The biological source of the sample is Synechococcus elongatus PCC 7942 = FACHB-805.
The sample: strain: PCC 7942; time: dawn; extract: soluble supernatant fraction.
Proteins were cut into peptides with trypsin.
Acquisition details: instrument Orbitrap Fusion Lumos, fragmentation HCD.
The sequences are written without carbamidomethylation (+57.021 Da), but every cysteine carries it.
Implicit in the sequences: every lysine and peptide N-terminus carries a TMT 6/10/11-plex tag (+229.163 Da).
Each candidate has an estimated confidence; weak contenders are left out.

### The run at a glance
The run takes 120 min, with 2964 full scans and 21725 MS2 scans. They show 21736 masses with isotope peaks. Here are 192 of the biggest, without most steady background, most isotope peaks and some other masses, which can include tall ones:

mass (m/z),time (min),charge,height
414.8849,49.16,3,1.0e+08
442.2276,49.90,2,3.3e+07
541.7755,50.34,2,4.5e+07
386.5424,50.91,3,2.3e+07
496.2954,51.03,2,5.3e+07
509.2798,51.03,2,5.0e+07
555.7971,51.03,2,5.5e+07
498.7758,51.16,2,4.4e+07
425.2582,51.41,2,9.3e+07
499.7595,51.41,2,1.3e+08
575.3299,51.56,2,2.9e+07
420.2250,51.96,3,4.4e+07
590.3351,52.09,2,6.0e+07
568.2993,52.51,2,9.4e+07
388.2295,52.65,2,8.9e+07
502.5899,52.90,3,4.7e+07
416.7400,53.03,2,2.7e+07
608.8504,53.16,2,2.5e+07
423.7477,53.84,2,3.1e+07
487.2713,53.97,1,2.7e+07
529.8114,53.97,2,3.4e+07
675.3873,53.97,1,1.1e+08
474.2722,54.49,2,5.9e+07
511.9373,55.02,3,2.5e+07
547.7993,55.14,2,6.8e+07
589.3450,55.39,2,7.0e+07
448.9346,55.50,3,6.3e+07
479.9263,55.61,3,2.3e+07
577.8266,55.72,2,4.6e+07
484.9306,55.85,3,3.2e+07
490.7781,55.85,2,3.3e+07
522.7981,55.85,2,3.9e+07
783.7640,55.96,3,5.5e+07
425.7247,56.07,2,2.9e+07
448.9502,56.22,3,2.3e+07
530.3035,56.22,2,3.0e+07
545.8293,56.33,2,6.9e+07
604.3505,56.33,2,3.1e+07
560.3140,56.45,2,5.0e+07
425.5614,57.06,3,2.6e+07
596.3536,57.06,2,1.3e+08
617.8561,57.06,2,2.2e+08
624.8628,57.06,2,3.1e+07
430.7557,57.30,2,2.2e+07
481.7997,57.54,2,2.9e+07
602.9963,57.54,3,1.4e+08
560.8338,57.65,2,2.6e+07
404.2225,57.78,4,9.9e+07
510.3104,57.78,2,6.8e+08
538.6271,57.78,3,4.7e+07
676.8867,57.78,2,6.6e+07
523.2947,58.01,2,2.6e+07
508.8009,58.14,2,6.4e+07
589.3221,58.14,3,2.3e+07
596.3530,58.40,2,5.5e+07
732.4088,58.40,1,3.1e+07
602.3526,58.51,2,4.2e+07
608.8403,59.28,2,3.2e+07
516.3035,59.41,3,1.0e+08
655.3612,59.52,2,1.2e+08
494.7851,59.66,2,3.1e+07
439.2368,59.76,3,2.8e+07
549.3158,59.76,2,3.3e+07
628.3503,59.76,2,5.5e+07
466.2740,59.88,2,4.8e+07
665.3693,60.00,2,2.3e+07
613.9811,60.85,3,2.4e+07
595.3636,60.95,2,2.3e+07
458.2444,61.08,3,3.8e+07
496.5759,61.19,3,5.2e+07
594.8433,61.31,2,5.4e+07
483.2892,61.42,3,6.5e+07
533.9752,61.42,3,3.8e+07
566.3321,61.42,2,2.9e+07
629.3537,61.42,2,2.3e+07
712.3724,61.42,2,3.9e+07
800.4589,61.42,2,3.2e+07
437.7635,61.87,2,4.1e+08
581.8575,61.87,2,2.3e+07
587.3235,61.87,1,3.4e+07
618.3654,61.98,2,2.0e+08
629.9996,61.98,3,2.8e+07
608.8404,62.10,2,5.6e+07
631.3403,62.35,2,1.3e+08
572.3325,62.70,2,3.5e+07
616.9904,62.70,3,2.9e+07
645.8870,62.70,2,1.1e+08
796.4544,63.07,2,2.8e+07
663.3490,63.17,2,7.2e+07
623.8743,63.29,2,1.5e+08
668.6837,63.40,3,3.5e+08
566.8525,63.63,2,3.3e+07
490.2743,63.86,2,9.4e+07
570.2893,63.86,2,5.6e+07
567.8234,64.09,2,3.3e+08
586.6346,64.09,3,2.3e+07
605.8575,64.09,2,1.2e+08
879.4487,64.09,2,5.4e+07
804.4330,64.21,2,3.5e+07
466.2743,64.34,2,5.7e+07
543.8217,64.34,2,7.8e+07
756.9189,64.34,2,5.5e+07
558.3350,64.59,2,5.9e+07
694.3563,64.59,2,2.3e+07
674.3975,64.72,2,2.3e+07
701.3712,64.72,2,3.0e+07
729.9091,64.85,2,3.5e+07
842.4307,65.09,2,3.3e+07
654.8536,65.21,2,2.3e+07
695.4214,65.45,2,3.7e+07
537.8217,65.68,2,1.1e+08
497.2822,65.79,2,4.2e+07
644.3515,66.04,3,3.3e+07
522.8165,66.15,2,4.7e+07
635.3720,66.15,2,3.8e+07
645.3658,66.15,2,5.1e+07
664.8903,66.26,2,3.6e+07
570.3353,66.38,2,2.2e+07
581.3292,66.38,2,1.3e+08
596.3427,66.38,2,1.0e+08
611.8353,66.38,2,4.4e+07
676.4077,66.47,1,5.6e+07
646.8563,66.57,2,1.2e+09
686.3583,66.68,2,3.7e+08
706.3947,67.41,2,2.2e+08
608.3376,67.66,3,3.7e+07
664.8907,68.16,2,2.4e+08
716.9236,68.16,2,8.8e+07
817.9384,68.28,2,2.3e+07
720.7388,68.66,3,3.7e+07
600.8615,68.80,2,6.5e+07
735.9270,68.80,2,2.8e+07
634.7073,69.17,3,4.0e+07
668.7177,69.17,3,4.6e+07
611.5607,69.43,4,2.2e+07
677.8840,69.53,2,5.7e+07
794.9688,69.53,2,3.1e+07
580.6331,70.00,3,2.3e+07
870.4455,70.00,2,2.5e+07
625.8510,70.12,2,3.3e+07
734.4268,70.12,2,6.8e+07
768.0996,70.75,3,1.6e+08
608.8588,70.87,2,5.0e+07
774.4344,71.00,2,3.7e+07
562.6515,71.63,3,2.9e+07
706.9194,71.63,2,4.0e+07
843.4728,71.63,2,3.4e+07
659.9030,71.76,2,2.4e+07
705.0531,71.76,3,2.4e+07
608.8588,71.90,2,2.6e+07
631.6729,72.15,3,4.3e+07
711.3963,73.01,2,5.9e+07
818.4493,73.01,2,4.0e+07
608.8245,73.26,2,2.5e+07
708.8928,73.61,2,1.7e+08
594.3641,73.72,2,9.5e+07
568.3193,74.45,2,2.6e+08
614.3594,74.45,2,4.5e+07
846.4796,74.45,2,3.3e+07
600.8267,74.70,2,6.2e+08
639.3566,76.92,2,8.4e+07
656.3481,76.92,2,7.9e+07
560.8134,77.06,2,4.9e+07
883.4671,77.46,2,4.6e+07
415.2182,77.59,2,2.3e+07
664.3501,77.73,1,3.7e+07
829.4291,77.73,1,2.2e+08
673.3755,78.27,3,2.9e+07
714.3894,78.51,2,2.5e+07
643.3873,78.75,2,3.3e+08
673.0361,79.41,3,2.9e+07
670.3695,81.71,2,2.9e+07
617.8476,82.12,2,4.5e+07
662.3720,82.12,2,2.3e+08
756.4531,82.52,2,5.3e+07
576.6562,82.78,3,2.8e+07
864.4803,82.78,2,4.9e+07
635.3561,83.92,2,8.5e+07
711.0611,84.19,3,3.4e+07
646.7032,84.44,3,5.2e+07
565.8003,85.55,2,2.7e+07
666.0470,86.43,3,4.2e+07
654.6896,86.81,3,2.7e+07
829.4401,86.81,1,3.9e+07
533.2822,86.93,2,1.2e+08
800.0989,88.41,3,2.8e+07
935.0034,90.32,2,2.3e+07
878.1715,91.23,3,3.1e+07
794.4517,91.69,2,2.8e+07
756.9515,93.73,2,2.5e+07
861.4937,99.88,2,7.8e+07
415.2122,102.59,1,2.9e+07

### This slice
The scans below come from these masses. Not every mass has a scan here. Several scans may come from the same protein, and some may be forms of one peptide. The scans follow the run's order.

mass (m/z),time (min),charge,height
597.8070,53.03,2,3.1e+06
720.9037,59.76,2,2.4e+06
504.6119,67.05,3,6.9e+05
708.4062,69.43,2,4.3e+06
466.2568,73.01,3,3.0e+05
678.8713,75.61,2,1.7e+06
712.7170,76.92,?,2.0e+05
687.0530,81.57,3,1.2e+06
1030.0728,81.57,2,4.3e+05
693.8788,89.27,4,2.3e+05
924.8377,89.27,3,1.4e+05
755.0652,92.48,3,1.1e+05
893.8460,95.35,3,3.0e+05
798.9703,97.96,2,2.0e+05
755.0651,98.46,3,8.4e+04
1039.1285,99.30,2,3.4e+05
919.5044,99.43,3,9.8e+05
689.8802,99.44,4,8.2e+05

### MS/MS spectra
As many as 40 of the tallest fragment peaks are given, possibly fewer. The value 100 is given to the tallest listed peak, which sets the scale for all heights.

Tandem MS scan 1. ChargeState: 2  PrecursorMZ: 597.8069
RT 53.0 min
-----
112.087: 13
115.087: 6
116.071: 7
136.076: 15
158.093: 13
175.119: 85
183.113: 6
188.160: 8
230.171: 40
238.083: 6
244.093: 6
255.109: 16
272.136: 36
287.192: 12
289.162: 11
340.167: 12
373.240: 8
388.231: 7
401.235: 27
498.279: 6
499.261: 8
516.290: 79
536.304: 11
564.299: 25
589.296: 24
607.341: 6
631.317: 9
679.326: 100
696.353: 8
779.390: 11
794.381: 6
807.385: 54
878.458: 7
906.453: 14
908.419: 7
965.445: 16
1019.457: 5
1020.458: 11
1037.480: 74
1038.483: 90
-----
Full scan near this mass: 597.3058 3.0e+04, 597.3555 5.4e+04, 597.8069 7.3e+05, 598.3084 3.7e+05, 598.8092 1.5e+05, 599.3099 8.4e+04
Candidate: GNYDQVNR
Match probability: 99%
Competing matches: none
Source protein: Threonine synthase (Synpcc7942_1782, Q31MA7)
Peaks accounted for:
-----
112.087: 13 "imm(R-NH3)"
115.087: 6 "?"
116.071: 7 "?"
136.076: 15 "imm(Y)"
158.093: 13 "y(1)-NH3"
175.119: 85 "y(1)"
183.113: 6 "?"
188.160: 8 "?"
230.171: 40 "cleaved tag"
238.083: 6 "?"
244.093: 6 "internal DQ"
255.109: 16 "?"
272.136: 36 "y(2)-NH3"
287.192: 12 "b(1)"
289.162: 11 "y(2)"
340.167: 12 "?"
373.240: 8 "a(2)"
388.231: 7 "y(3)"
401.235: 27 "b(2)"
498.279: 6 "y(4)-H2O"
499.261: 8 "y(4)-NH3"
516.290: 79 "y(4)"
536.304: 11 "a(3)"
564.299: 25 "b(3)"
589.296: 24 "precursor-NH3 2+"
607.341: 6 "?"
631.317: 9 "y(5)"
679.326: 100 "b(4)"
696.353: 8 "?"
779.390: 11 "a(5)"
794.381: 6 "y(6)"
807.385: 54 "b(5)"
878.458: 7 "a(6)"
906.453: 14 "b(6)"
908.419: 7 "y(7)"
965.445: 16 "?"
1019.457: 5 "?"
1020.458: 11 "?"
1037.480: 74 "?"
1038.483: 90 "?"
-----

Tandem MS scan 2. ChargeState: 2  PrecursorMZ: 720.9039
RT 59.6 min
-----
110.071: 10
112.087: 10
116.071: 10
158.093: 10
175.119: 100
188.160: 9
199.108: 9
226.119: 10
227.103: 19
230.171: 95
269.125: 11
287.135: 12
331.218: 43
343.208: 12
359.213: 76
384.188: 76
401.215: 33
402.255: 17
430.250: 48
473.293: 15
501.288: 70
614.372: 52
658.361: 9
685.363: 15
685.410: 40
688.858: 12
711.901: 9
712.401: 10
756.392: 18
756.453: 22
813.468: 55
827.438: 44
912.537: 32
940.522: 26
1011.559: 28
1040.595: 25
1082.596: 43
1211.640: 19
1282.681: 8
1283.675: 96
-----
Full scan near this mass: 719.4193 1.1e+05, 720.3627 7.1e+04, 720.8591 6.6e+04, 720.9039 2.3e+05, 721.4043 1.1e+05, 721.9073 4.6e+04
Candidate: EAAIAAGVQPER
Match probability: 99%
Competing matches: none
Source protein: Dihydropteroate synthase (Synpcc7942_2303, Q31KT6)
Peaks accounted for:
-----
110.071: 10 "?"
112.087: 10 "imm(R-NH3)"
116.071: 10 "?"
158.093: 10 "y(1)-NH3"
175.119: 100 "y(1)"
188.160: 9 "?"
199.108: 9 "internal PE-CO"
226.119: 10 "internal QP"
227.103: 19 "internal PE"
230.171: 95 "cleaved tag"
269.125: 11 "?"
287.135: 12 "y(2)-NH3"
331.218: 43 "a(1)"
343.208: 12 "?"
359.213: 76 "b(1)"
384.188: 76 "y(3)-NH3"
401.215: 33 "y(3)"
402.255: 17 "a(2)"
430.250: 48 "b(2)"
473.293: 15 "a(3)"
501.288: 70 "b(3)"
614.372: 52 "b(4)"
658.361: 9 "?"
685.363: 15 "y(6)"
685.410: 40 "b(5)"
688.858: 12 "?"
711.901: 9 "precursor-H2O 2+"
712.401: 10 "precursor-H2O 2+ isotope"
756.392: 18 "?"
756.453: 22 "b(6)"
813.468: 55 "b(7)"
827.438: 44 "y(8)"
912.537: 32 "b(8)"
940.522: 26 "y(9)"
1011.559: 28 "y(10)"
1040.595: 25 "b(9)"
1082.596: 43 "y(11)"
1211.640: 19 "?"
1282.681: 8 "?"
1283.675: 96 "?"
-----

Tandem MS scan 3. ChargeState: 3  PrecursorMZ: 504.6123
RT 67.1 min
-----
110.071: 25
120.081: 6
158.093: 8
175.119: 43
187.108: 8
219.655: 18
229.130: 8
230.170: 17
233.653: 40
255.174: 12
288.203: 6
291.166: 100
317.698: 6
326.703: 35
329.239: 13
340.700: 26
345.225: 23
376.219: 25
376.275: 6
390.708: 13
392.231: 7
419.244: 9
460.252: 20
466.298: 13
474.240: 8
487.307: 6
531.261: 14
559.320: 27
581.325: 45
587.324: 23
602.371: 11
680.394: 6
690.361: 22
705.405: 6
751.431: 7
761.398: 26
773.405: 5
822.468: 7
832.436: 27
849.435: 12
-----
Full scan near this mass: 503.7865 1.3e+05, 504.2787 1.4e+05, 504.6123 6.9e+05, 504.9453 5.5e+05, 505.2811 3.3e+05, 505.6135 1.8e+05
Candidate: VHDVAAMVDVAR
Match probability: 99%
Competing matches: none
Source protein: Dihydropteroate synthase (Synpcc7942_2303, Q31KT6)
Peaks accounted for:
-----
110.071: 25 "imm(H)"
120.081: 6 "?"
158.093: 8 "y(1)-NH3"
175.119: 43 "y(1)"
187.108: 8 "?"
219.655: 18 "?"
229.130: 8 "y(2)-NH3"
230.170: 17 "cleaved tag"
233.653: 40 "b(2) 2+"
255.174: 12 "?"
288.203: 6 "?"
291.166: 100 "b(3) 2+"
317.698: 6 "?"
326.703: 35 "?"
329.239: 13 "b(1)"
340.700: 26 "b(4) 2+"
345.225: 23 "y(3)"
376.219: 25 "b(5) 2+"
376.275: 6 "?"
390.708: 13 "?"
392.231: 7 "?"
419.244: 9 "?"
460.252: 20 "y(4)"
466.298: 13 "b(2)"
474.240: 8 "?"
487.307: 6 "?"
531.261: 14 "?"
559.320: 27 "y(5)"
581.325: 45 "b(3)"
587.324: 23 "?"
602.371: 11 "?"
680.394: 6 "b(4)"
690.361: 22 "y(6)"
705.405: 6 "?"
751.431: 7 "b(5)"
761.398: 26 "y(7)"
773.405: 5 "?"
822.468: 7 "b(6)"
832.436: 27 "y(8)"
849.435: 12 "?"
-----

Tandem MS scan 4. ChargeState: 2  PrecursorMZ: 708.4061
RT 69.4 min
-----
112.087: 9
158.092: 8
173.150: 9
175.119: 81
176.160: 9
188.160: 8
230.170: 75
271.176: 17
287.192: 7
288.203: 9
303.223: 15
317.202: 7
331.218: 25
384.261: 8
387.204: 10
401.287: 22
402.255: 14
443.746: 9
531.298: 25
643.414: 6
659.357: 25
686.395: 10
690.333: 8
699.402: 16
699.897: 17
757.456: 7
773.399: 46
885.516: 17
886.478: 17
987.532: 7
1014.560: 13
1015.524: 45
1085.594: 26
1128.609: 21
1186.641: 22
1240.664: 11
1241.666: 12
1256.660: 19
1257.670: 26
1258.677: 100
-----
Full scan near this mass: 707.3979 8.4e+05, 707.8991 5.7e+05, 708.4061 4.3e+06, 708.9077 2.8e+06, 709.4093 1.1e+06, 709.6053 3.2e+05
Candidate: TAEQNLELLR
Match probability: 99%
Competing matches: none
Source protein: Dihydropteroate synthase (Synpcc7942_2303, Q31KT6)
Peaks accounted for:
-----
112.087: 9 "imm(R-NH3)"
158.092: 8 "y(1)-NH3"
173.150: 9 "?"
175.119: 81 "y(1)"
176.160: 9 "?"
188.160: 8 "?"
230.170: 75 "cleaved tag"
271.176: 17 "y(2)-NH3"
287.192: 7 "?"
288.203: 9 "y(2)"
303.223: 15 "a(1)"
317.202: 7 "?"
331.218: 25 "b(1)"
384.261: 8 "y(3)-NH3"
387.204: 10 "?"
401.287: 22 "y(3)"
402.255: 14 "b(2)"
443.746: 9 "?"
531.298: 25 "b(3)"
643.414: 6 "y(5)"
659.357: 25 "b(4)"
686.395: 10 "?"
690.333: 8 "?"
699.402: 16 "precursor-H2O 2+"
699.897: 17 "precursor-NH3 2+"
757.456: 7 "y(6)"
773.399: 46 "b(5)"
885.516: 17 "y(7)"
886.478: 17 "b(6)"
987.532: 7 "a(7)"
1014.560: 13 "y(8)"
1015.524: 45 "b(7)"
1085.594: 26 "y(9)"
1128.609: 21 "b(8)"
1186.641: 22 "?"
1240.664: 11 "?"
1241.666: 12 "?"
1256.660: 19 "?"
1257.670: 26 "?"
1258.677: 100 "?"
-----

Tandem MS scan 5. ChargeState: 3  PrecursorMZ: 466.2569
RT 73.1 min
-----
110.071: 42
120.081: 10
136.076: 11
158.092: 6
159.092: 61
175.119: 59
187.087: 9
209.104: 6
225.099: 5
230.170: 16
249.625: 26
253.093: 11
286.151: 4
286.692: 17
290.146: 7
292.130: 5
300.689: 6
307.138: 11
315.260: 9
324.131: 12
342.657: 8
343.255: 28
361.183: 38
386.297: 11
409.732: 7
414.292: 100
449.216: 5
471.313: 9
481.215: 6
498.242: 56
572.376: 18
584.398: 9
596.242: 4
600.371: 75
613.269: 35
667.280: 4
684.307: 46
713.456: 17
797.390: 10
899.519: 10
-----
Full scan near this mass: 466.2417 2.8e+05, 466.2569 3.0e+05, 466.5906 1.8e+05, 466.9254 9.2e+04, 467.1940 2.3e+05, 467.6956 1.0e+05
Candidate: LAWLADHADR
Match probability: 99%
Competing matches: none
Source protein: Phosphorylase kinase alpha subunit (Synpcc7942_1650, Q31MN9)
Peaks accounted for:
-----
110.071: 42 "imm(H)"
120.081: 10 "?"
136.076: 11 "?"
158.092: 6 "y(1)-NH3"
159.092: 61 "imm(W)"
175.119: 59 "y(1)"
187.087: 9 "?"
209.104: 6 "internal HA"
225.099: 5 "internal DH-CO"
230.170: 16 "cleaved tag"
249.625: 26 "y(4) 2+"
253.093: 11 "internal DH"
286.151: 4 "?"
286.692: 17 "?"
290.146: 7 "y(2)"
292.130: 5 "?"
300.689: 6 "?"
307.138: 11 "y(5) 2+"
315.260: 9 "a(1)"
324.131: 12 "internal ADH"
342.657: 8 "y(6) 2+"
343.255: 28 "b(1)"
361.183: 38 "y(3)"
386.297: 11 "a(2)"
409.732: 7 "?"
414.292: 100 "b(2)"
449.216: 5 "?"
471.313: 9 "?"
481.215: 6 "y(4)-NH3"
498.242: 56 "y(4)"
572.376: 18 "a(3)"
584.398: 9 "?"
596.242: 4 "y(5)-NH3"
600.371: 75 "b(3)"
613.269: 35 "y(5)"
667.280: 4 "y(6)-NH3"
684.307: 46 "y(6)"
713.456: 17 "b(4)"
797.390: 10 "y(7)"
899.519: 10 "b(6)"
-----

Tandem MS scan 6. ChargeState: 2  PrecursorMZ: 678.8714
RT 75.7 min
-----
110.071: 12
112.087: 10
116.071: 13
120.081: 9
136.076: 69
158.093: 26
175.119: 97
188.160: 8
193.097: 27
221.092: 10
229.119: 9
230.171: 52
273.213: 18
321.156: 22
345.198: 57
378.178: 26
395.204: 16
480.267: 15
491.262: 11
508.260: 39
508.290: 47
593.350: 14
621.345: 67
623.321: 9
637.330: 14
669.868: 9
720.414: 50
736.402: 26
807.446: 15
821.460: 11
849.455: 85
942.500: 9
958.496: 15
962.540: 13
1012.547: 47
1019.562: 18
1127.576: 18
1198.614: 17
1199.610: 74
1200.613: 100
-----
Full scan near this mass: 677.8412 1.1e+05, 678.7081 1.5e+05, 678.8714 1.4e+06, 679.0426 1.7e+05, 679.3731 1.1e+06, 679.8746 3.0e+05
Candidate: DYLVEIGYR
Match probability: 99%
Competing matches: none
Source protein: Rho termination factor-like N-terminal domain-containing protein (Synpcc7942_0971, Q31PL8)
Peaks accounted for:
-----
110.071: 12 "?"
112.087: 10 "imm(R-NH3)"
116.071: 13 "?"
120.081: 9 "?"
136.076: 69 "imm(Y)"
158.093: 26 "y(1)-NH3"
175.119: 97 "y(1)"
188.160: 8 "?"
193.097: 27 "internal GY-CO"
221.092: 10 "internal GY"
229.119: 9 "internal VE"
230.171: 52 "cleaved tag"
273.213: 18 "?"
321.156: 22 "y(2)-NH3"
345.198: 57 "b(1)"
378.178: 26 "y(3)-NH3"
395.204: 16 "y(3)"
480.267: 15 "a(2)"
491.262: 11 "y(4)-NH3"
508.260: 39 "b(2)"
508.290: 47 "y(4)"
593.350: 14 "a(3)"
621.345: 67 "b(3)"
623.321: 9 "?"
637.330: 14 "y(5)"
669.868: 9 "precursor-H2O 2+"
720.414: 50 "b(4)"
736.402: 26 "y(6)"
807.446: 15 "?"
821.460: 11 "a(5)"
849.455: 85 "b(5)"
942.500: 9 "?"
958.496: 15 "?"
962.540: 13 "b(6)"
1012.547: 47 "y(8)"
1019.562: 18 "b(7)"
1127.576: 18 "?"
1198.614: 17 "?"
1199.610: 74 "?"
1200.613: 100 "?"
-----

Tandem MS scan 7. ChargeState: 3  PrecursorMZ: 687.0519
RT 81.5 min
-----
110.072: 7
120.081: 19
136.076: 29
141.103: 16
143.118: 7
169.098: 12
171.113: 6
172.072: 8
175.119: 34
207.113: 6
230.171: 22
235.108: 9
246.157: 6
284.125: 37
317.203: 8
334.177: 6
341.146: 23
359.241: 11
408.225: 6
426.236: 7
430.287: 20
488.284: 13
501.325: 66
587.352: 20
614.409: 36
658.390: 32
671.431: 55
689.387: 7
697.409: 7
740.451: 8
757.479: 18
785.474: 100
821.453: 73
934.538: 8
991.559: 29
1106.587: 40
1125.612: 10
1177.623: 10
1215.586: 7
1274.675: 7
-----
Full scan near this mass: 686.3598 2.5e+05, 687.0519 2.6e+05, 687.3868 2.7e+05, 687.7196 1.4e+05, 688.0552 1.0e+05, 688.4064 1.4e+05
Candidate: SIAIGNPADGIYAVEIAR
Match probability: 99%
Competing matches: none
Source protein: Threonine synthase (Synpcc7942_1782, Q31MA7)
Peaks accounted for:
-----
110.072: 7 "?"
120.081: 19 "?"
136.076: 29 "imm(Y)"
141.103: 16 "internal PA-CO"
143.118: 7 "internal IG-CO"
169.098: 12 "internal PA"
171.113: 6 "internal IG"
172.072: 8 "internal GN"
175.119: 34 "y(1)"
207.113: 6 "internal YA-CO"
230.171: 22 "cleaved tag"
235.108: 9 "internal YA"
246.157: 6 "y(2)"
284.125: 37 "internal PAD"
317.203: 8 "b(1)"
334.177: 6 "internal GIY"
341.146: 23 "internal PADG"
359.241: 11 "y(3)"
408.225: 6 "?"
426.236: 7 "?"
430.287: 20 "b(2)"
488.284: 13 "y(4)"
501.325: 66 "b(3)"
587.352: 20 "y(5)"
614.409: 36 "b(4)"
658.390: 32 "y(6)"
671.431: 55 "b(5)"
689.387: 7 "?"
697.409: 7 "?"
740.451: 8 "?"
757.479: 18 "a(6)"
785.474: 100 "b(6)"
821.453: 73 "y(7)"
934.538: 8 "y(8)"
991.559: 29 "y(9)"
1106.587: 40 "y(10)"
1125.612: 10 "b(10)"
1177.623: 10 "y(11)"
1215.586: 7 "?"
1274.675: 7 "y(12)"
-----

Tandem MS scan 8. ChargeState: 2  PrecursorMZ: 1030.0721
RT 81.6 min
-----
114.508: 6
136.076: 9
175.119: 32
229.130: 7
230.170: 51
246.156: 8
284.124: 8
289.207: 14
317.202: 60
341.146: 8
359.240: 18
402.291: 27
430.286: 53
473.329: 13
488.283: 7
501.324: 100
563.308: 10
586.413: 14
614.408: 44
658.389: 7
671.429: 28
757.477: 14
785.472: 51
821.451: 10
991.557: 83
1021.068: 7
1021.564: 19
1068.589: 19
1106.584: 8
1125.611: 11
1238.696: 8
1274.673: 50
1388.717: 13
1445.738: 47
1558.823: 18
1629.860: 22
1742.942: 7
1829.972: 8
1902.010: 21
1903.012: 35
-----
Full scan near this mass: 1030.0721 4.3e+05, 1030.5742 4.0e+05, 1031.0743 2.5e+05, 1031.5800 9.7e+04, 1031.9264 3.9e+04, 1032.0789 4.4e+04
The same neutral mass as scan 7, in a different charge state and at about the same time. The peaks in common include that scan's y(2), y(3), y(4), y(6), y(7), y(9), y(10) and y(12).
Candidate: SIAIGNPADGIYAVEIAR
Match probability: 99%
Competing matches: none
Source protein: Threonine synthase (Synpcc7942_1782, Q31MA7)
Peaks accounted for:
-----
114.508: 6 "?"
136.076: 9 "imm(Y)"
175.119: 32 "y(1)"
229.130: 7 "y(2)-NH3"
230.170: 51 "cleaved tag"
246.156: 8 "y(2)"
284.124: 8 "internal PAD"
289.207: 14 "a(1)"
317.202: 60 "b(1)"
341.146: 8 "internal PADG"
359.240: 18 "y(3)"
402.291: 27 "a(2)"
430.286: 53 "b(2)"
473.329: 13 "a(3)"
488.283: 7 "y(4)"
501.324: 100 "b(3)"
563.308: 10 "?"
586.413: 14 "a(4)"
614.408: 44 "b(4)"
658.389: 7 "y(6)"
671.429: 28 "b(5)"
757.477: 14 "a(6)"
785.472: 51 "b(6)"
821.451: 10 "y(7)"
991.557: 83 "y(9)"
1021.068: 7 "precursor-H2O 2+"
1021.564: 19 "precursor-NH3 2+"
1068.589: 19 "b(9)"
1106.584: 8 "y(10)"
1125.611: 11 "b(10)"
1238.696: 8 "b(11)"
1274.673: 50 "y(12)"
1388.717: 13 "y(13)"
1445.738: 47 "y(14)"
1558.823: 18 "y(15)"
1629.860: 22 "y(16)"
1742.942: 7 "y(17)"
1829.972: 8 "?"
1902.010: 21 "?"
1903.012: 35 "?"
-----

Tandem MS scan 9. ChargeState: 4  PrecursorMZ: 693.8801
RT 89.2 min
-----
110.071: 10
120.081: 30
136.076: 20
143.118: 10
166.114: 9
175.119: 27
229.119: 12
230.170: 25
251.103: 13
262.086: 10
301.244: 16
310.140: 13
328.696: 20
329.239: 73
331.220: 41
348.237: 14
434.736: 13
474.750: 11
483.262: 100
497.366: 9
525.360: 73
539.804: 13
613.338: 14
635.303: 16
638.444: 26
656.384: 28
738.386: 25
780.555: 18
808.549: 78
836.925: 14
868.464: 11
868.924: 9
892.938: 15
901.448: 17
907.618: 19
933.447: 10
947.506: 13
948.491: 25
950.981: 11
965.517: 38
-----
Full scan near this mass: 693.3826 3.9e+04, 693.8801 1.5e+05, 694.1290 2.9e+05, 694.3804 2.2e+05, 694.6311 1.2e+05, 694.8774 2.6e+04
Candidate: VPVLGIVENM(+15.99)SYFIPPDLPDRR
Match probability: 99%
Competing matches: none
Source protein: Iron-sulfur cluster carrier protein (Synpcc7942_1105, Q31P84)
Peaks accounted for:
-----
110.071: 10 "?"
120.081: 30 "imm(F)"
136.076: 20 "imm(Y)"
143.118: 10 "?"
166.114: 9 "y(2) 2+"
175.119: 27 "y(1)"
229.119: 12 "internal VE"
230.170: 25 "cleaved tag"
251.103: 13 "internal SY"
262.086: 10 "internal NM(+15.99)"
301.244: 16 "a(1)"
310.140: 13 "internal PPD"
328.696: 20 "y(5) 2+"
329.239: 73 "b(1)"
331.220: 41 "y(2)"
348.237: 14 "?"
434.736: 13 "y(7) 2+"
474.750: 11 "y(8)-NH3 2+"
483.262: 100 "y(8) 2+"
497.366: 9 "a(3)"
525.360: 73 "b(3)"
539.804: 13 "y(9) 2+"
613.338: 14 "y(10) 2+"
635.303: 16 "internal PPDLPD"
638.444: 26 "b(4)"
656.384: 28 "y(5)"
738.386: 25 "y(12) 2+"
780.555: 18 "a(6)"
808.549: 78 "b(6)"
836.925: 14 "y(14)-CH4SO 2+"
868.464: 11 "y(7)"
868.924: 9 "y(14) 2+"
892.938: 15 "?"
901.448: 17 "y(15)-CH4SO 2+"
907.618: 19 "b(7)"
933.447: 10 "y(15) 2+"
947.506: 13 "y(8)-H2O"
948.491: 25 "y(8)-NH3"
950.981: 11 "?"
965.517: 38 "y(8)"
-----

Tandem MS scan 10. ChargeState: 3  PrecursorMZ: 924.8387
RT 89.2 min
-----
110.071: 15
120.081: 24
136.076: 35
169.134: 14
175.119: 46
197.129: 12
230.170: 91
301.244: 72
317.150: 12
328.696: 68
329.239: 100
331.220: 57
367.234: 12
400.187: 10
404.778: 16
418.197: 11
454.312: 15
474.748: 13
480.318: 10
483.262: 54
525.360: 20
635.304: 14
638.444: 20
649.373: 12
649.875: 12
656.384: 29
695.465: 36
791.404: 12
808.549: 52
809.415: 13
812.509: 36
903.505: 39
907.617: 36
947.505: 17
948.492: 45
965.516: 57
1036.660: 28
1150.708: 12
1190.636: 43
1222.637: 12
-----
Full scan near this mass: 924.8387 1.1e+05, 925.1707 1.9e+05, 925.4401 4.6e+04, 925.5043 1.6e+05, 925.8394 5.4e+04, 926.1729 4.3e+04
Same neutral mass as scan 9, in a different charge state and at about the same time. The peaks in common include that scan's b(6), b(7), y(1), y(2), y(5), y(5) 2+, y(8) and y(8) 2+.
Candidate: VPVLGIVENM(+15.99)SYFIPPDLPDRR
Match probability: 99%
Competing matches: none
Source protein: Iron-sulfur cluster carrier protein (Synpcc7942_1105, Q31P84)
Peaks accounted for:
-----
110.071: 15 "?"
120.081: 24 "imm(F)"
136.076: 35 "imm(Y)"
169.134: 14 "internal PV-CO"
175.119: 46 "y(1)"
197.129: 12 "internal PV"
230.170: 91 "cleaved tag"
301.244: 72 "a(1)"
317.150: 12 "?"
328.696: 68 "y(5) 2+"
329.239: 100 "b(1)"
331.220: 57 "y(2)"
367.234: 12 "internal PVLG"
400.187: 10 "?"
404.778: 16 "?"
418.197: 11 "?"
454.312: 15 "?"
474.748: 13 "y(8)-NH3 2+"
480.318: 10 "internal PVLGI"
483.262: 54 "y(8) 2+"
525.360: 20 "b(3)"
635.304: 14 "internal PPDLPD"
638.444: 20 "b(4)"
649.373: 12 "?"
649.875: 12 "?"
656.384: 29 "y(5)"
695.465: 36 "b(5)"
791.404: 12 "?"
808.549: 52 "b(6)"
809.415: 13 "?"
812.509: 36 "?"
903.505: 39 "precursor-CH4SO 3+"
907.617: 36 "b(7)"
947.505: 17 "y(8)-H2O"
948.492: 45 "y(8)-NH3"
965.516: 57 "y(8)"
1036.660: 28 "b(8)"
1150.708: 12 "b(9)"
1190.636: 43 "y(21)-CH4SO 2+"
1222.637: 12 "y(21) 2+"
-----

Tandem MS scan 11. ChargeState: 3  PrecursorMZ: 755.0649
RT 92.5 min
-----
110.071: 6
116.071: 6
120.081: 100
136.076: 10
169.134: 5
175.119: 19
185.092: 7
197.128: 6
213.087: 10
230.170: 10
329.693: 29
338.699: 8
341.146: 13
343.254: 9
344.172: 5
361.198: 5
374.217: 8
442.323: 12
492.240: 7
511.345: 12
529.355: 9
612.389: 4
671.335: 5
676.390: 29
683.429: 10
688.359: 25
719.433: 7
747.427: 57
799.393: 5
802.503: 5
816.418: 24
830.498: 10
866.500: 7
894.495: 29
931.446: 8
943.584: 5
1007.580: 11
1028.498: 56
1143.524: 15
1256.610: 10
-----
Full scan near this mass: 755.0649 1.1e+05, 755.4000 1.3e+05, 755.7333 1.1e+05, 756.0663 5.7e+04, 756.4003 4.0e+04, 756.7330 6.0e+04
Candidate: LVSM(+15.99)AFLIDPDQPVMWR
Match probability: 99%
Competing matches: none
Source protein: Iron-sulfur cluster carrier protein (Synpcc7942_1105, Q31P84)
Peaks accounted for:
-----
110.071: 6 "?"
116.071: 6 "?"
120.081: 100 "imm(F)"
136.076: 10 "?"
169.134: 5 "internal PV-CO"
175.119: 19 "y(1)"
185.092: 7 "internal DP-CO"
197.128: 6 "internal PV"
213.087: 10 "internal DP"
230.170: 10 "cleaved tag"
329.693: 29 "?"
338.699: 8 "?"
341.146: 13 "internal PDQ"
343.254: 9 "b(1)"
344.172: 5 "y(2)-NH3"
361.198: 5 "y(2)"
374.217: 8 "?"
442.323: 12 "b(2)"
492.240: 7 "y(3)"
511.345: 12 "b(3)-H2O"
529.355: 9 "b(3)"
612.389: 4 "b(4)-CH4SO"
671.335: 5 "y(5)-NH3"
676.390: 29 "b(4)"
683.429: 10 "b(5)-CH4SO"
688.359: 25 "y(5)"
719.433: 7 "a(5)"
747.427: 57 "b(5)"
799.393: 5 "y(6)-NH3"
802.503: 5 "?"
816.418: 24 "y(6)"
830.498: 10 "b(6)-CH4SO"
866.500: 7 "a(6)"
894.495: 29 "b(6)"
931.446: 8 "y(7)"
943.584: 5 "b(7)-CH4SO"
1007.580: 11 "b(7)"
1028.498: 56 "y(8)"
1143.524: 15 "y(9)"
1256.610: 10 "y(10)"
-----

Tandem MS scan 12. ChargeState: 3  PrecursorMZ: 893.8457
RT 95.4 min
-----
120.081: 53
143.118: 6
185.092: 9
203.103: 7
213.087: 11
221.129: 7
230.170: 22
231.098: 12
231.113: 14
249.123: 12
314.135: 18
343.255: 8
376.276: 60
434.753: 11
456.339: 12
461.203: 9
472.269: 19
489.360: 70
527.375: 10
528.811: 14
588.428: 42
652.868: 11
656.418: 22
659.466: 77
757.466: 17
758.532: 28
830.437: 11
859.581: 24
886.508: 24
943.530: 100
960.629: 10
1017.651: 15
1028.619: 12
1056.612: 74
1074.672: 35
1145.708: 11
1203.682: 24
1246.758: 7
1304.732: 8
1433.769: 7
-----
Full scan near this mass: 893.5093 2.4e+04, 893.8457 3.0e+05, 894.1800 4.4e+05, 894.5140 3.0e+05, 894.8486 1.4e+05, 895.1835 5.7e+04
Candidate: LLAETEGIFTETAGGTTVAVLK
Match probability: 99%
Competing matches: none
Source protein: Threonine synthase (Synpcc7942_1782, Q31MA7)
Peaks accounted for:
-----
120.081: 53 "imm(F)"
143.118: 6 "?"
185.092: 9 "internal TT-H2O"
203.103: 7 "internal TT"
213.087: 11 "internal ET-H2O"
221.129: 7 "internal FT-CO"
230.170: 22 "cleaved tag"
231.098: 12 "internal ET"
231.113: 14 "internal FT-H2O"
249.123: 12 "internal FT"
314.135: 18 "?"
343.255: 8 "b(1)"
376.276: 60 "y(1)"
434.753: 11 "?"
456.339: 12 "b(2)"
461.203: 9 "?"
472.269: 19 "?"
489.360: 70 "y(2)"
527.375: 10 "b(3)"
528.811: 14 "?"
588.428: 42 "y(3)"
652.868: 11 "?"
656.418: 22 "b(4)"
659.466: 77 "y(4)"
757.466: 17 "b(5)"
758.532: 28 "y(5)"
830.437: 11 "?"
859.581: 24 "y(6)"
886.508: 24 "b(6)"
943.530: 100 "b(7)"
960.629: 10 "y(7)"
1017.651: 15 "y(8)"
1028.619: 12 "a(8)"
1056.612: 74 "b(8)"
1074.672: 35 "y(9)"
1145.708: 11 "y(10)"
1203.682: 24 "b(9)"
1246.758: 7 "y(11)"
1304.732: 8 "b(10)"
1433.769: 7 "b(11)"
-----

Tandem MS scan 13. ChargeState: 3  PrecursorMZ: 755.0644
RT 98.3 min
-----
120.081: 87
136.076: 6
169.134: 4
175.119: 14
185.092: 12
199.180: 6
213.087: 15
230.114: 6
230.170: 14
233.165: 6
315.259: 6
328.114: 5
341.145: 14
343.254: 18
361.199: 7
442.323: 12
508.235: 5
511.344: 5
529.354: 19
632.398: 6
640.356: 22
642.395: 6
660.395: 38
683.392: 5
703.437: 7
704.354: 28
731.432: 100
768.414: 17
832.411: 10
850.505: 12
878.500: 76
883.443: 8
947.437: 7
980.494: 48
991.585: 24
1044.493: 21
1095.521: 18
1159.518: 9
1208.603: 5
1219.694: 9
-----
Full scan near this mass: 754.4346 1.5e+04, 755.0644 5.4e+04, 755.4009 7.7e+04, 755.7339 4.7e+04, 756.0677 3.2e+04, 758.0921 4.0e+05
Same precursor as scan 11, but 6 min later. A modification may sit on another residue here, which would move the fragments between the two sites. Shared peaks include scan 11's b(1), b(2), b(3), y(1) and y(2).
Candidate: LVSMAFLIDPDQPVM(+15.99)WR
Match probability: 99%
Competing matches: none
Source protein: Iron-sulfur cluster carrier protein (Synpcc7942_1105, Q31P84)
Peaks accounted for:
-----
120.081: 87 "imm(F)"
136.076: 6 "?"
169.134: 4 "?"
175.119: 14 "y(1)"
185.092: 12 "internal DP-CO"
199.180: 6 "?"
213.087: 15 "internal DP"
230.114: 6 "?"
230.170: 14 "cleaved tag"
233.165: 6 "?"
315.259: 6 "a(1)"
328.114: 5 "internal DPD"
341.145: 14 "internal PDQ"
343.254: 18 "b(1)"
361.199: 7 "y(2)"
442.323: 12 "b(2)"
508.235: 5 "y(3)"
511.344: 5 "b(3)-H2O"
529.354: 19 "b(3)"
632.398: 6 "a(4)"
640.356: 22 "y(5)-CH4SO"
642.395: 6 "?"
660.395: 38 "b(4)"
683.392: 5 "?"
703.437: 7 "a(5)"
704.354: 28 "y(5)"
731.432: 100 "b(5)"
768.414: 17 "y(6)-CH4SO"
832.411: 10 "y(6)"
850.505: 12 "a(6)"
878.500: 76 "b(6)"
883.443: 8 "y(7)-CH4SO"
947.437: 7 "y(7)"
980.494: 48 "y(8)-CH4SO"
991.585: 24 "b(7)"
1044.493: 21 "y(8)"
1095.521: 18 "y(9)-CH4SO"
1159.518: 9 "y(9)"
1208.603: 5 "y(10)-CH4SO"
1219.694: 9 "b(9)"
-----

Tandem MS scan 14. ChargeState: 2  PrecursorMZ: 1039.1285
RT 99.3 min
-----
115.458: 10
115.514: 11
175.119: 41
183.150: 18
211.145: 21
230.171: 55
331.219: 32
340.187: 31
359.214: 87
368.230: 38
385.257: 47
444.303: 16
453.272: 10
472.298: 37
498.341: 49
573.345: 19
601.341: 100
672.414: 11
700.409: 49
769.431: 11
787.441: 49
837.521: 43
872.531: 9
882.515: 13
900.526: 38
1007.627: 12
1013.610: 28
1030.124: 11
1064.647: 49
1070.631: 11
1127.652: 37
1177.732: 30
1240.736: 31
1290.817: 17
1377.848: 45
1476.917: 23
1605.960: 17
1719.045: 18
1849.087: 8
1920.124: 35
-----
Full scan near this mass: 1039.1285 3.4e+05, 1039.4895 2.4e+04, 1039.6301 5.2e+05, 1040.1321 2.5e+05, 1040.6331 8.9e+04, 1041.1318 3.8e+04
Candidate: ELEVSLLGGIPLEIPLR
Match probability: 99%
Competing matches: none
Source protein: Iron-sulfur cluster carrier protein (Synpcc7942_1105, Q31P84)
Peaks accounted for:
-----
115.458: 10 "?"
115.514: 11 "?"
175.119: 41 "y(1)"
183.150: 18 "internal IP-CO"
211.145: 21 "internal IP"
230.171: 55 "cleaved tag"
331.219: 32 "a(1)"
340.187: 31 "internal PLE"
359.214: 87 "b(1)"
368.230: 38 "y(3)-NH3"
385.257: 47 "y(3)"
444.303: 16 "a(2)"
453.272: 10 "internal IPLE"
472.298: 37 "b(2)"
498.341: 49 "y(4)"
573.345: 19 "a(3)"
601.341: 100 "b(3)"
672.414: 11 "a(4)"
700.409: 49 "b(4)"
769.431: 11 "b(5)-H2O"
787.441: 49 "b(5)"
837.521: 43 "y(7)"
872.531: 9 "a(6)"
882.515: 13 "b(6)-H2O"
900.526: 38 "b(6)"
1007.627: 12 "y(9)"
1013.610: 28 "b(7)"
1030.124: 11 "precursor-H2O 2+"
1064.647: 49 "y(10)"
1070.631: 11 "b(8)"
1127.652: 37 "b(9)"
1177.732: 30 "y(11)"
1240.736: 31 "b(10)"
1290.817: 17 "y(12)"
1377.848: 45 "y(13)"
1476.917: 23 "y(14)"
1605.960: 17 "y(15)"
1719.045: 18 "y(16)"
1849.087: 8 "?"
1920.124: 35 "?"
-----

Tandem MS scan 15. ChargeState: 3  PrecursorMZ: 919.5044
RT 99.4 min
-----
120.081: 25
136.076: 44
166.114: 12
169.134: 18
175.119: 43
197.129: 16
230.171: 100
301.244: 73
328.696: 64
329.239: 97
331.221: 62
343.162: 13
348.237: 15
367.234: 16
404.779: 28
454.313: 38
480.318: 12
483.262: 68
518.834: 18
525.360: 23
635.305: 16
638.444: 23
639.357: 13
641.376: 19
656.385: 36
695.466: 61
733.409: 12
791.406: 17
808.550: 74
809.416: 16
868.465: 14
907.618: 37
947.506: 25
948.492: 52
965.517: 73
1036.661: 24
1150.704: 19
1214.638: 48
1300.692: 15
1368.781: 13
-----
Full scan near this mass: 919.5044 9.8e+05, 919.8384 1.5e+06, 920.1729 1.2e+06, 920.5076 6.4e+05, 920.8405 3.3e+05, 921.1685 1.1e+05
Against scan 9, the neutral mass is about 16.00 Da lighter. Recurring here: scan 9's y(1), y(2), y(2) 2+, y(5), y(5) 2+, y(7), y(8) and y(8) 2+.
Candidate: VPVLGIVENMSYFIPPDLPDRR
Match probability: 99%
Competing matches: none
Source protein: Iron-sulfur cluster carrier protein (Synpcc7942_1105, Q31P84)
Peaks accounted for:
-----
120.081: 25 "imm(F)"
136.076: 44 "imm(Y)"
166.114: 12 "y(2) 2+"
169.134: 18 "internal PV-CO"
175.119: 43 "y(1)"
197.129: 16 "internal PV"
230.171: 100 "cleaved tag"
301.244: 73 "a(1)"
328.696: 64 "y(5) 2+"
329.239: 97 "b(1)"
331.221: 62 "y(2)"
343.162: 13 "internal VEN"
348.237: 15 "?"
367.234: 16 "internal PVLG"
404.779: 28 "?"
454.313: 38 "?"
480.318: 12 "internal PVLGI"
483.262: 68 "y(8) 2+"
518.834: 18 "?"
525.360: 23 "b(3)"
635.305: 16 "internal PPDLPD"
638.444: 23 "b(4)"
639.357: 13 "y(5)-NH3"
641.376: 19 "?"
656.385: 36 "y(5)"
695.466: 61 "b(5)"
733.409: 12 "?"
791.406: 17 "?"
808.550: 74 "b(6)"
809.416: 16 "?"
868.465: 14 "y(7)"
907.618: 37 "b(7)"
947.506: 25 "y(8)-H2O"
948.492: 52 "y(8)-NH3"
965.517: 73 "y(8)"
1036.661: 24 "b(8)"
1150.704: 19 "b(9)"
1214.638: 48 "y(21) 2+"
1300.692: 15 "?"
1368.781: 13 "b(11)"
-----

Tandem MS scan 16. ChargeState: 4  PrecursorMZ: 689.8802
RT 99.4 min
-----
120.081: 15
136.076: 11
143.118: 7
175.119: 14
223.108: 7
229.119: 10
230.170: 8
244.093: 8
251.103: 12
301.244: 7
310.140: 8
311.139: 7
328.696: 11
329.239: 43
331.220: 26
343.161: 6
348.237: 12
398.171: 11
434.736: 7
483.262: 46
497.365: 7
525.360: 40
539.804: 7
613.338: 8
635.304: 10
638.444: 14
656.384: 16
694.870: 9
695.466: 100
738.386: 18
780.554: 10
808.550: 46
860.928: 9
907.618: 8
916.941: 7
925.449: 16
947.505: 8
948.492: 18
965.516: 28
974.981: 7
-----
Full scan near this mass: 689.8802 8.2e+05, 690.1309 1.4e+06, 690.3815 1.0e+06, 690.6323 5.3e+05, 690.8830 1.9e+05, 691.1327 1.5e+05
Same neutral mass as scan 15, at another charge and at about the same time. Recurring here: that scan's b(6), b(7), y(1), y(2), y(5), y(5) 2+, y(8) and y(8) 2+.
Candidate: VPVLGIVENMSYFIPPDLPDRR
Match probability: 99%
Competing matches: none
Source protein: Iron-sulfur cluster carrier protein (Synpcc7942_1105, Q31P84)
Peaks accounted for:
-----
120.081: 15 "imm(F)"
136.076: 11 "imm(Y)"
143.118: 7 "?"
175.119: 14 "y(1)"
223.108: 7 "internal SY-CO"
229.119: 10 "internal VE"
230.170: 8 "cleaved tag"
244.093: 8 "internal EN"
251.103: 12 "internal SY"
301.244: 7 "a(1)"
310.140: 8 "internal PPD"
311.139: 7 "internal YF"
328.696: 11 "y(5) 2+"
329.239: 43 "b(1)"
331.220: 26 "y(2)"
343.161: 6 "internal VEN"
348.237: 12 "?"
398.171: 11 "internal SYF"
434.736: 7 "y(7) 2+"
483.262: 46 "y(8) 2+"
497.365: 7 "a(3)"
525.360: 40 "b(3)"
539.804: 7 "y(9) 2+"
613.338: 8 "y(10) 2+"
635.304: 10 "internal PPDLPD"
638.444: 14 "b(4)"
656.384: 16 "y(5)"
694.870: 9 "y(11) 2+"
695.466: 100 "b(5)"
738.386: 18 "y(12) 2+"
780.554: 10 "a(6)"
808.550: 46 "b(6)"
860.928: 9 "y(14) 2+"
907.618: 8 "b(7)"
916.941: 7 "y(15)-NH3 2+"
925.449: 16 "y(15) 2+"
947.505: 8 "y(8)-H2O"
948.492: 18 "y(8)-NH3"
965.516: 28 "y(8)"
974.981: 7 "y(16) 2+"
-----

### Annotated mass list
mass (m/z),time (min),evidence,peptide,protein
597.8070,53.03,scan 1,GNYDQVNR,Threonine synthase (Q31MA7)
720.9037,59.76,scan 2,EAAIAAGVQPER,Dihydropteroate synthase (Q31KT6)
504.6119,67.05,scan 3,VHDVAAMVDVAR,Dihydropteroate synthase (Q31KT6)
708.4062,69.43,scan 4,TAEQNLELLR,Dihydropteroate synthase (Q31KT6)
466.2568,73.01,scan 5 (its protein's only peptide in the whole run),LAWLADHADR,Phosphorylase kinase alpha subunit (Q31MN9) (rests on one peptide)
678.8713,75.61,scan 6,DYLVEIGYR,Rho termination factor-like N-terminal domain-containing protein (Q31PL8)
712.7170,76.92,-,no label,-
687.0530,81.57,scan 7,SIAIGNPADGIYAVEIAR,Threonine synthase (Q31MA7)
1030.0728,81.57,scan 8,SIAIGNPADGIYAVEIAR,Threonine synthase (Q31MA7)
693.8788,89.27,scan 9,VPVLGIVENM(+15.99)SYFIPPDLPDRR,Iron-sulfur cluster carrier protein (Q31P84)
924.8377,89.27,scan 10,VPVLGIVENM(+15.99)SYFIPPDLPDRR,Iron-sulfur cluster carrier protein (Q31P84)
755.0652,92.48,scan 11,LVSM(+15.99)AFLIDPDQPVMWR,Iron-sulfur cluster carrier protein (Q31P84)
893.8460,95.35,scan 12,LLAETEGIFTETAGGTTVAVLK,Threonine synthase (Q31MA7)
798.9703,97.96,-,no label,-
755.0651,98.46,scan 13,LVSMAFLIDPDQPVM(+15.99)WR,Iron-sulfur cluster carrier protein (Q31P84)
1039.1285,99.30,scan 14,ELEVSLLGGIPLEIPLR,Iron-sulfur cluster carrier protein (Q31P84)
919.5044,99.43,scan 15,VPVLGIVENMSYFIPPDLPDRR,Iron-sulfur cluster carrier protein (Q31P84)
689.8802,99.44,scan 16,VPVLGIVENMSYFIPPDLPDRR,Iron-sulfur cluster carrier protein (Q31P84)

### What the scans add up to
- Scans 1, 7, 8 and 12: 3 peptides of Threonine synthase (Synpcc7942_1782, Q31MA7). These scans cover residues 188-195, 306-323 and 343-364 of its 430 residues.
- Scans 2, 3 and 4: 3 peptides of Dihydropteroate synthase (Synpcc7942_2303, Q31KT6). These scans cover residues 171-182, 194-203 and 258-269 of its 278 residues.
- Scans 9, 10, 11, 13, 14, 15 and 16: 3 peptides of Iron-sulfur cluster carrier protein (Synpcc7942_1105, Q31P84). These scans cover residues 174-190, 263-284 and 299-315 of its 361 residues.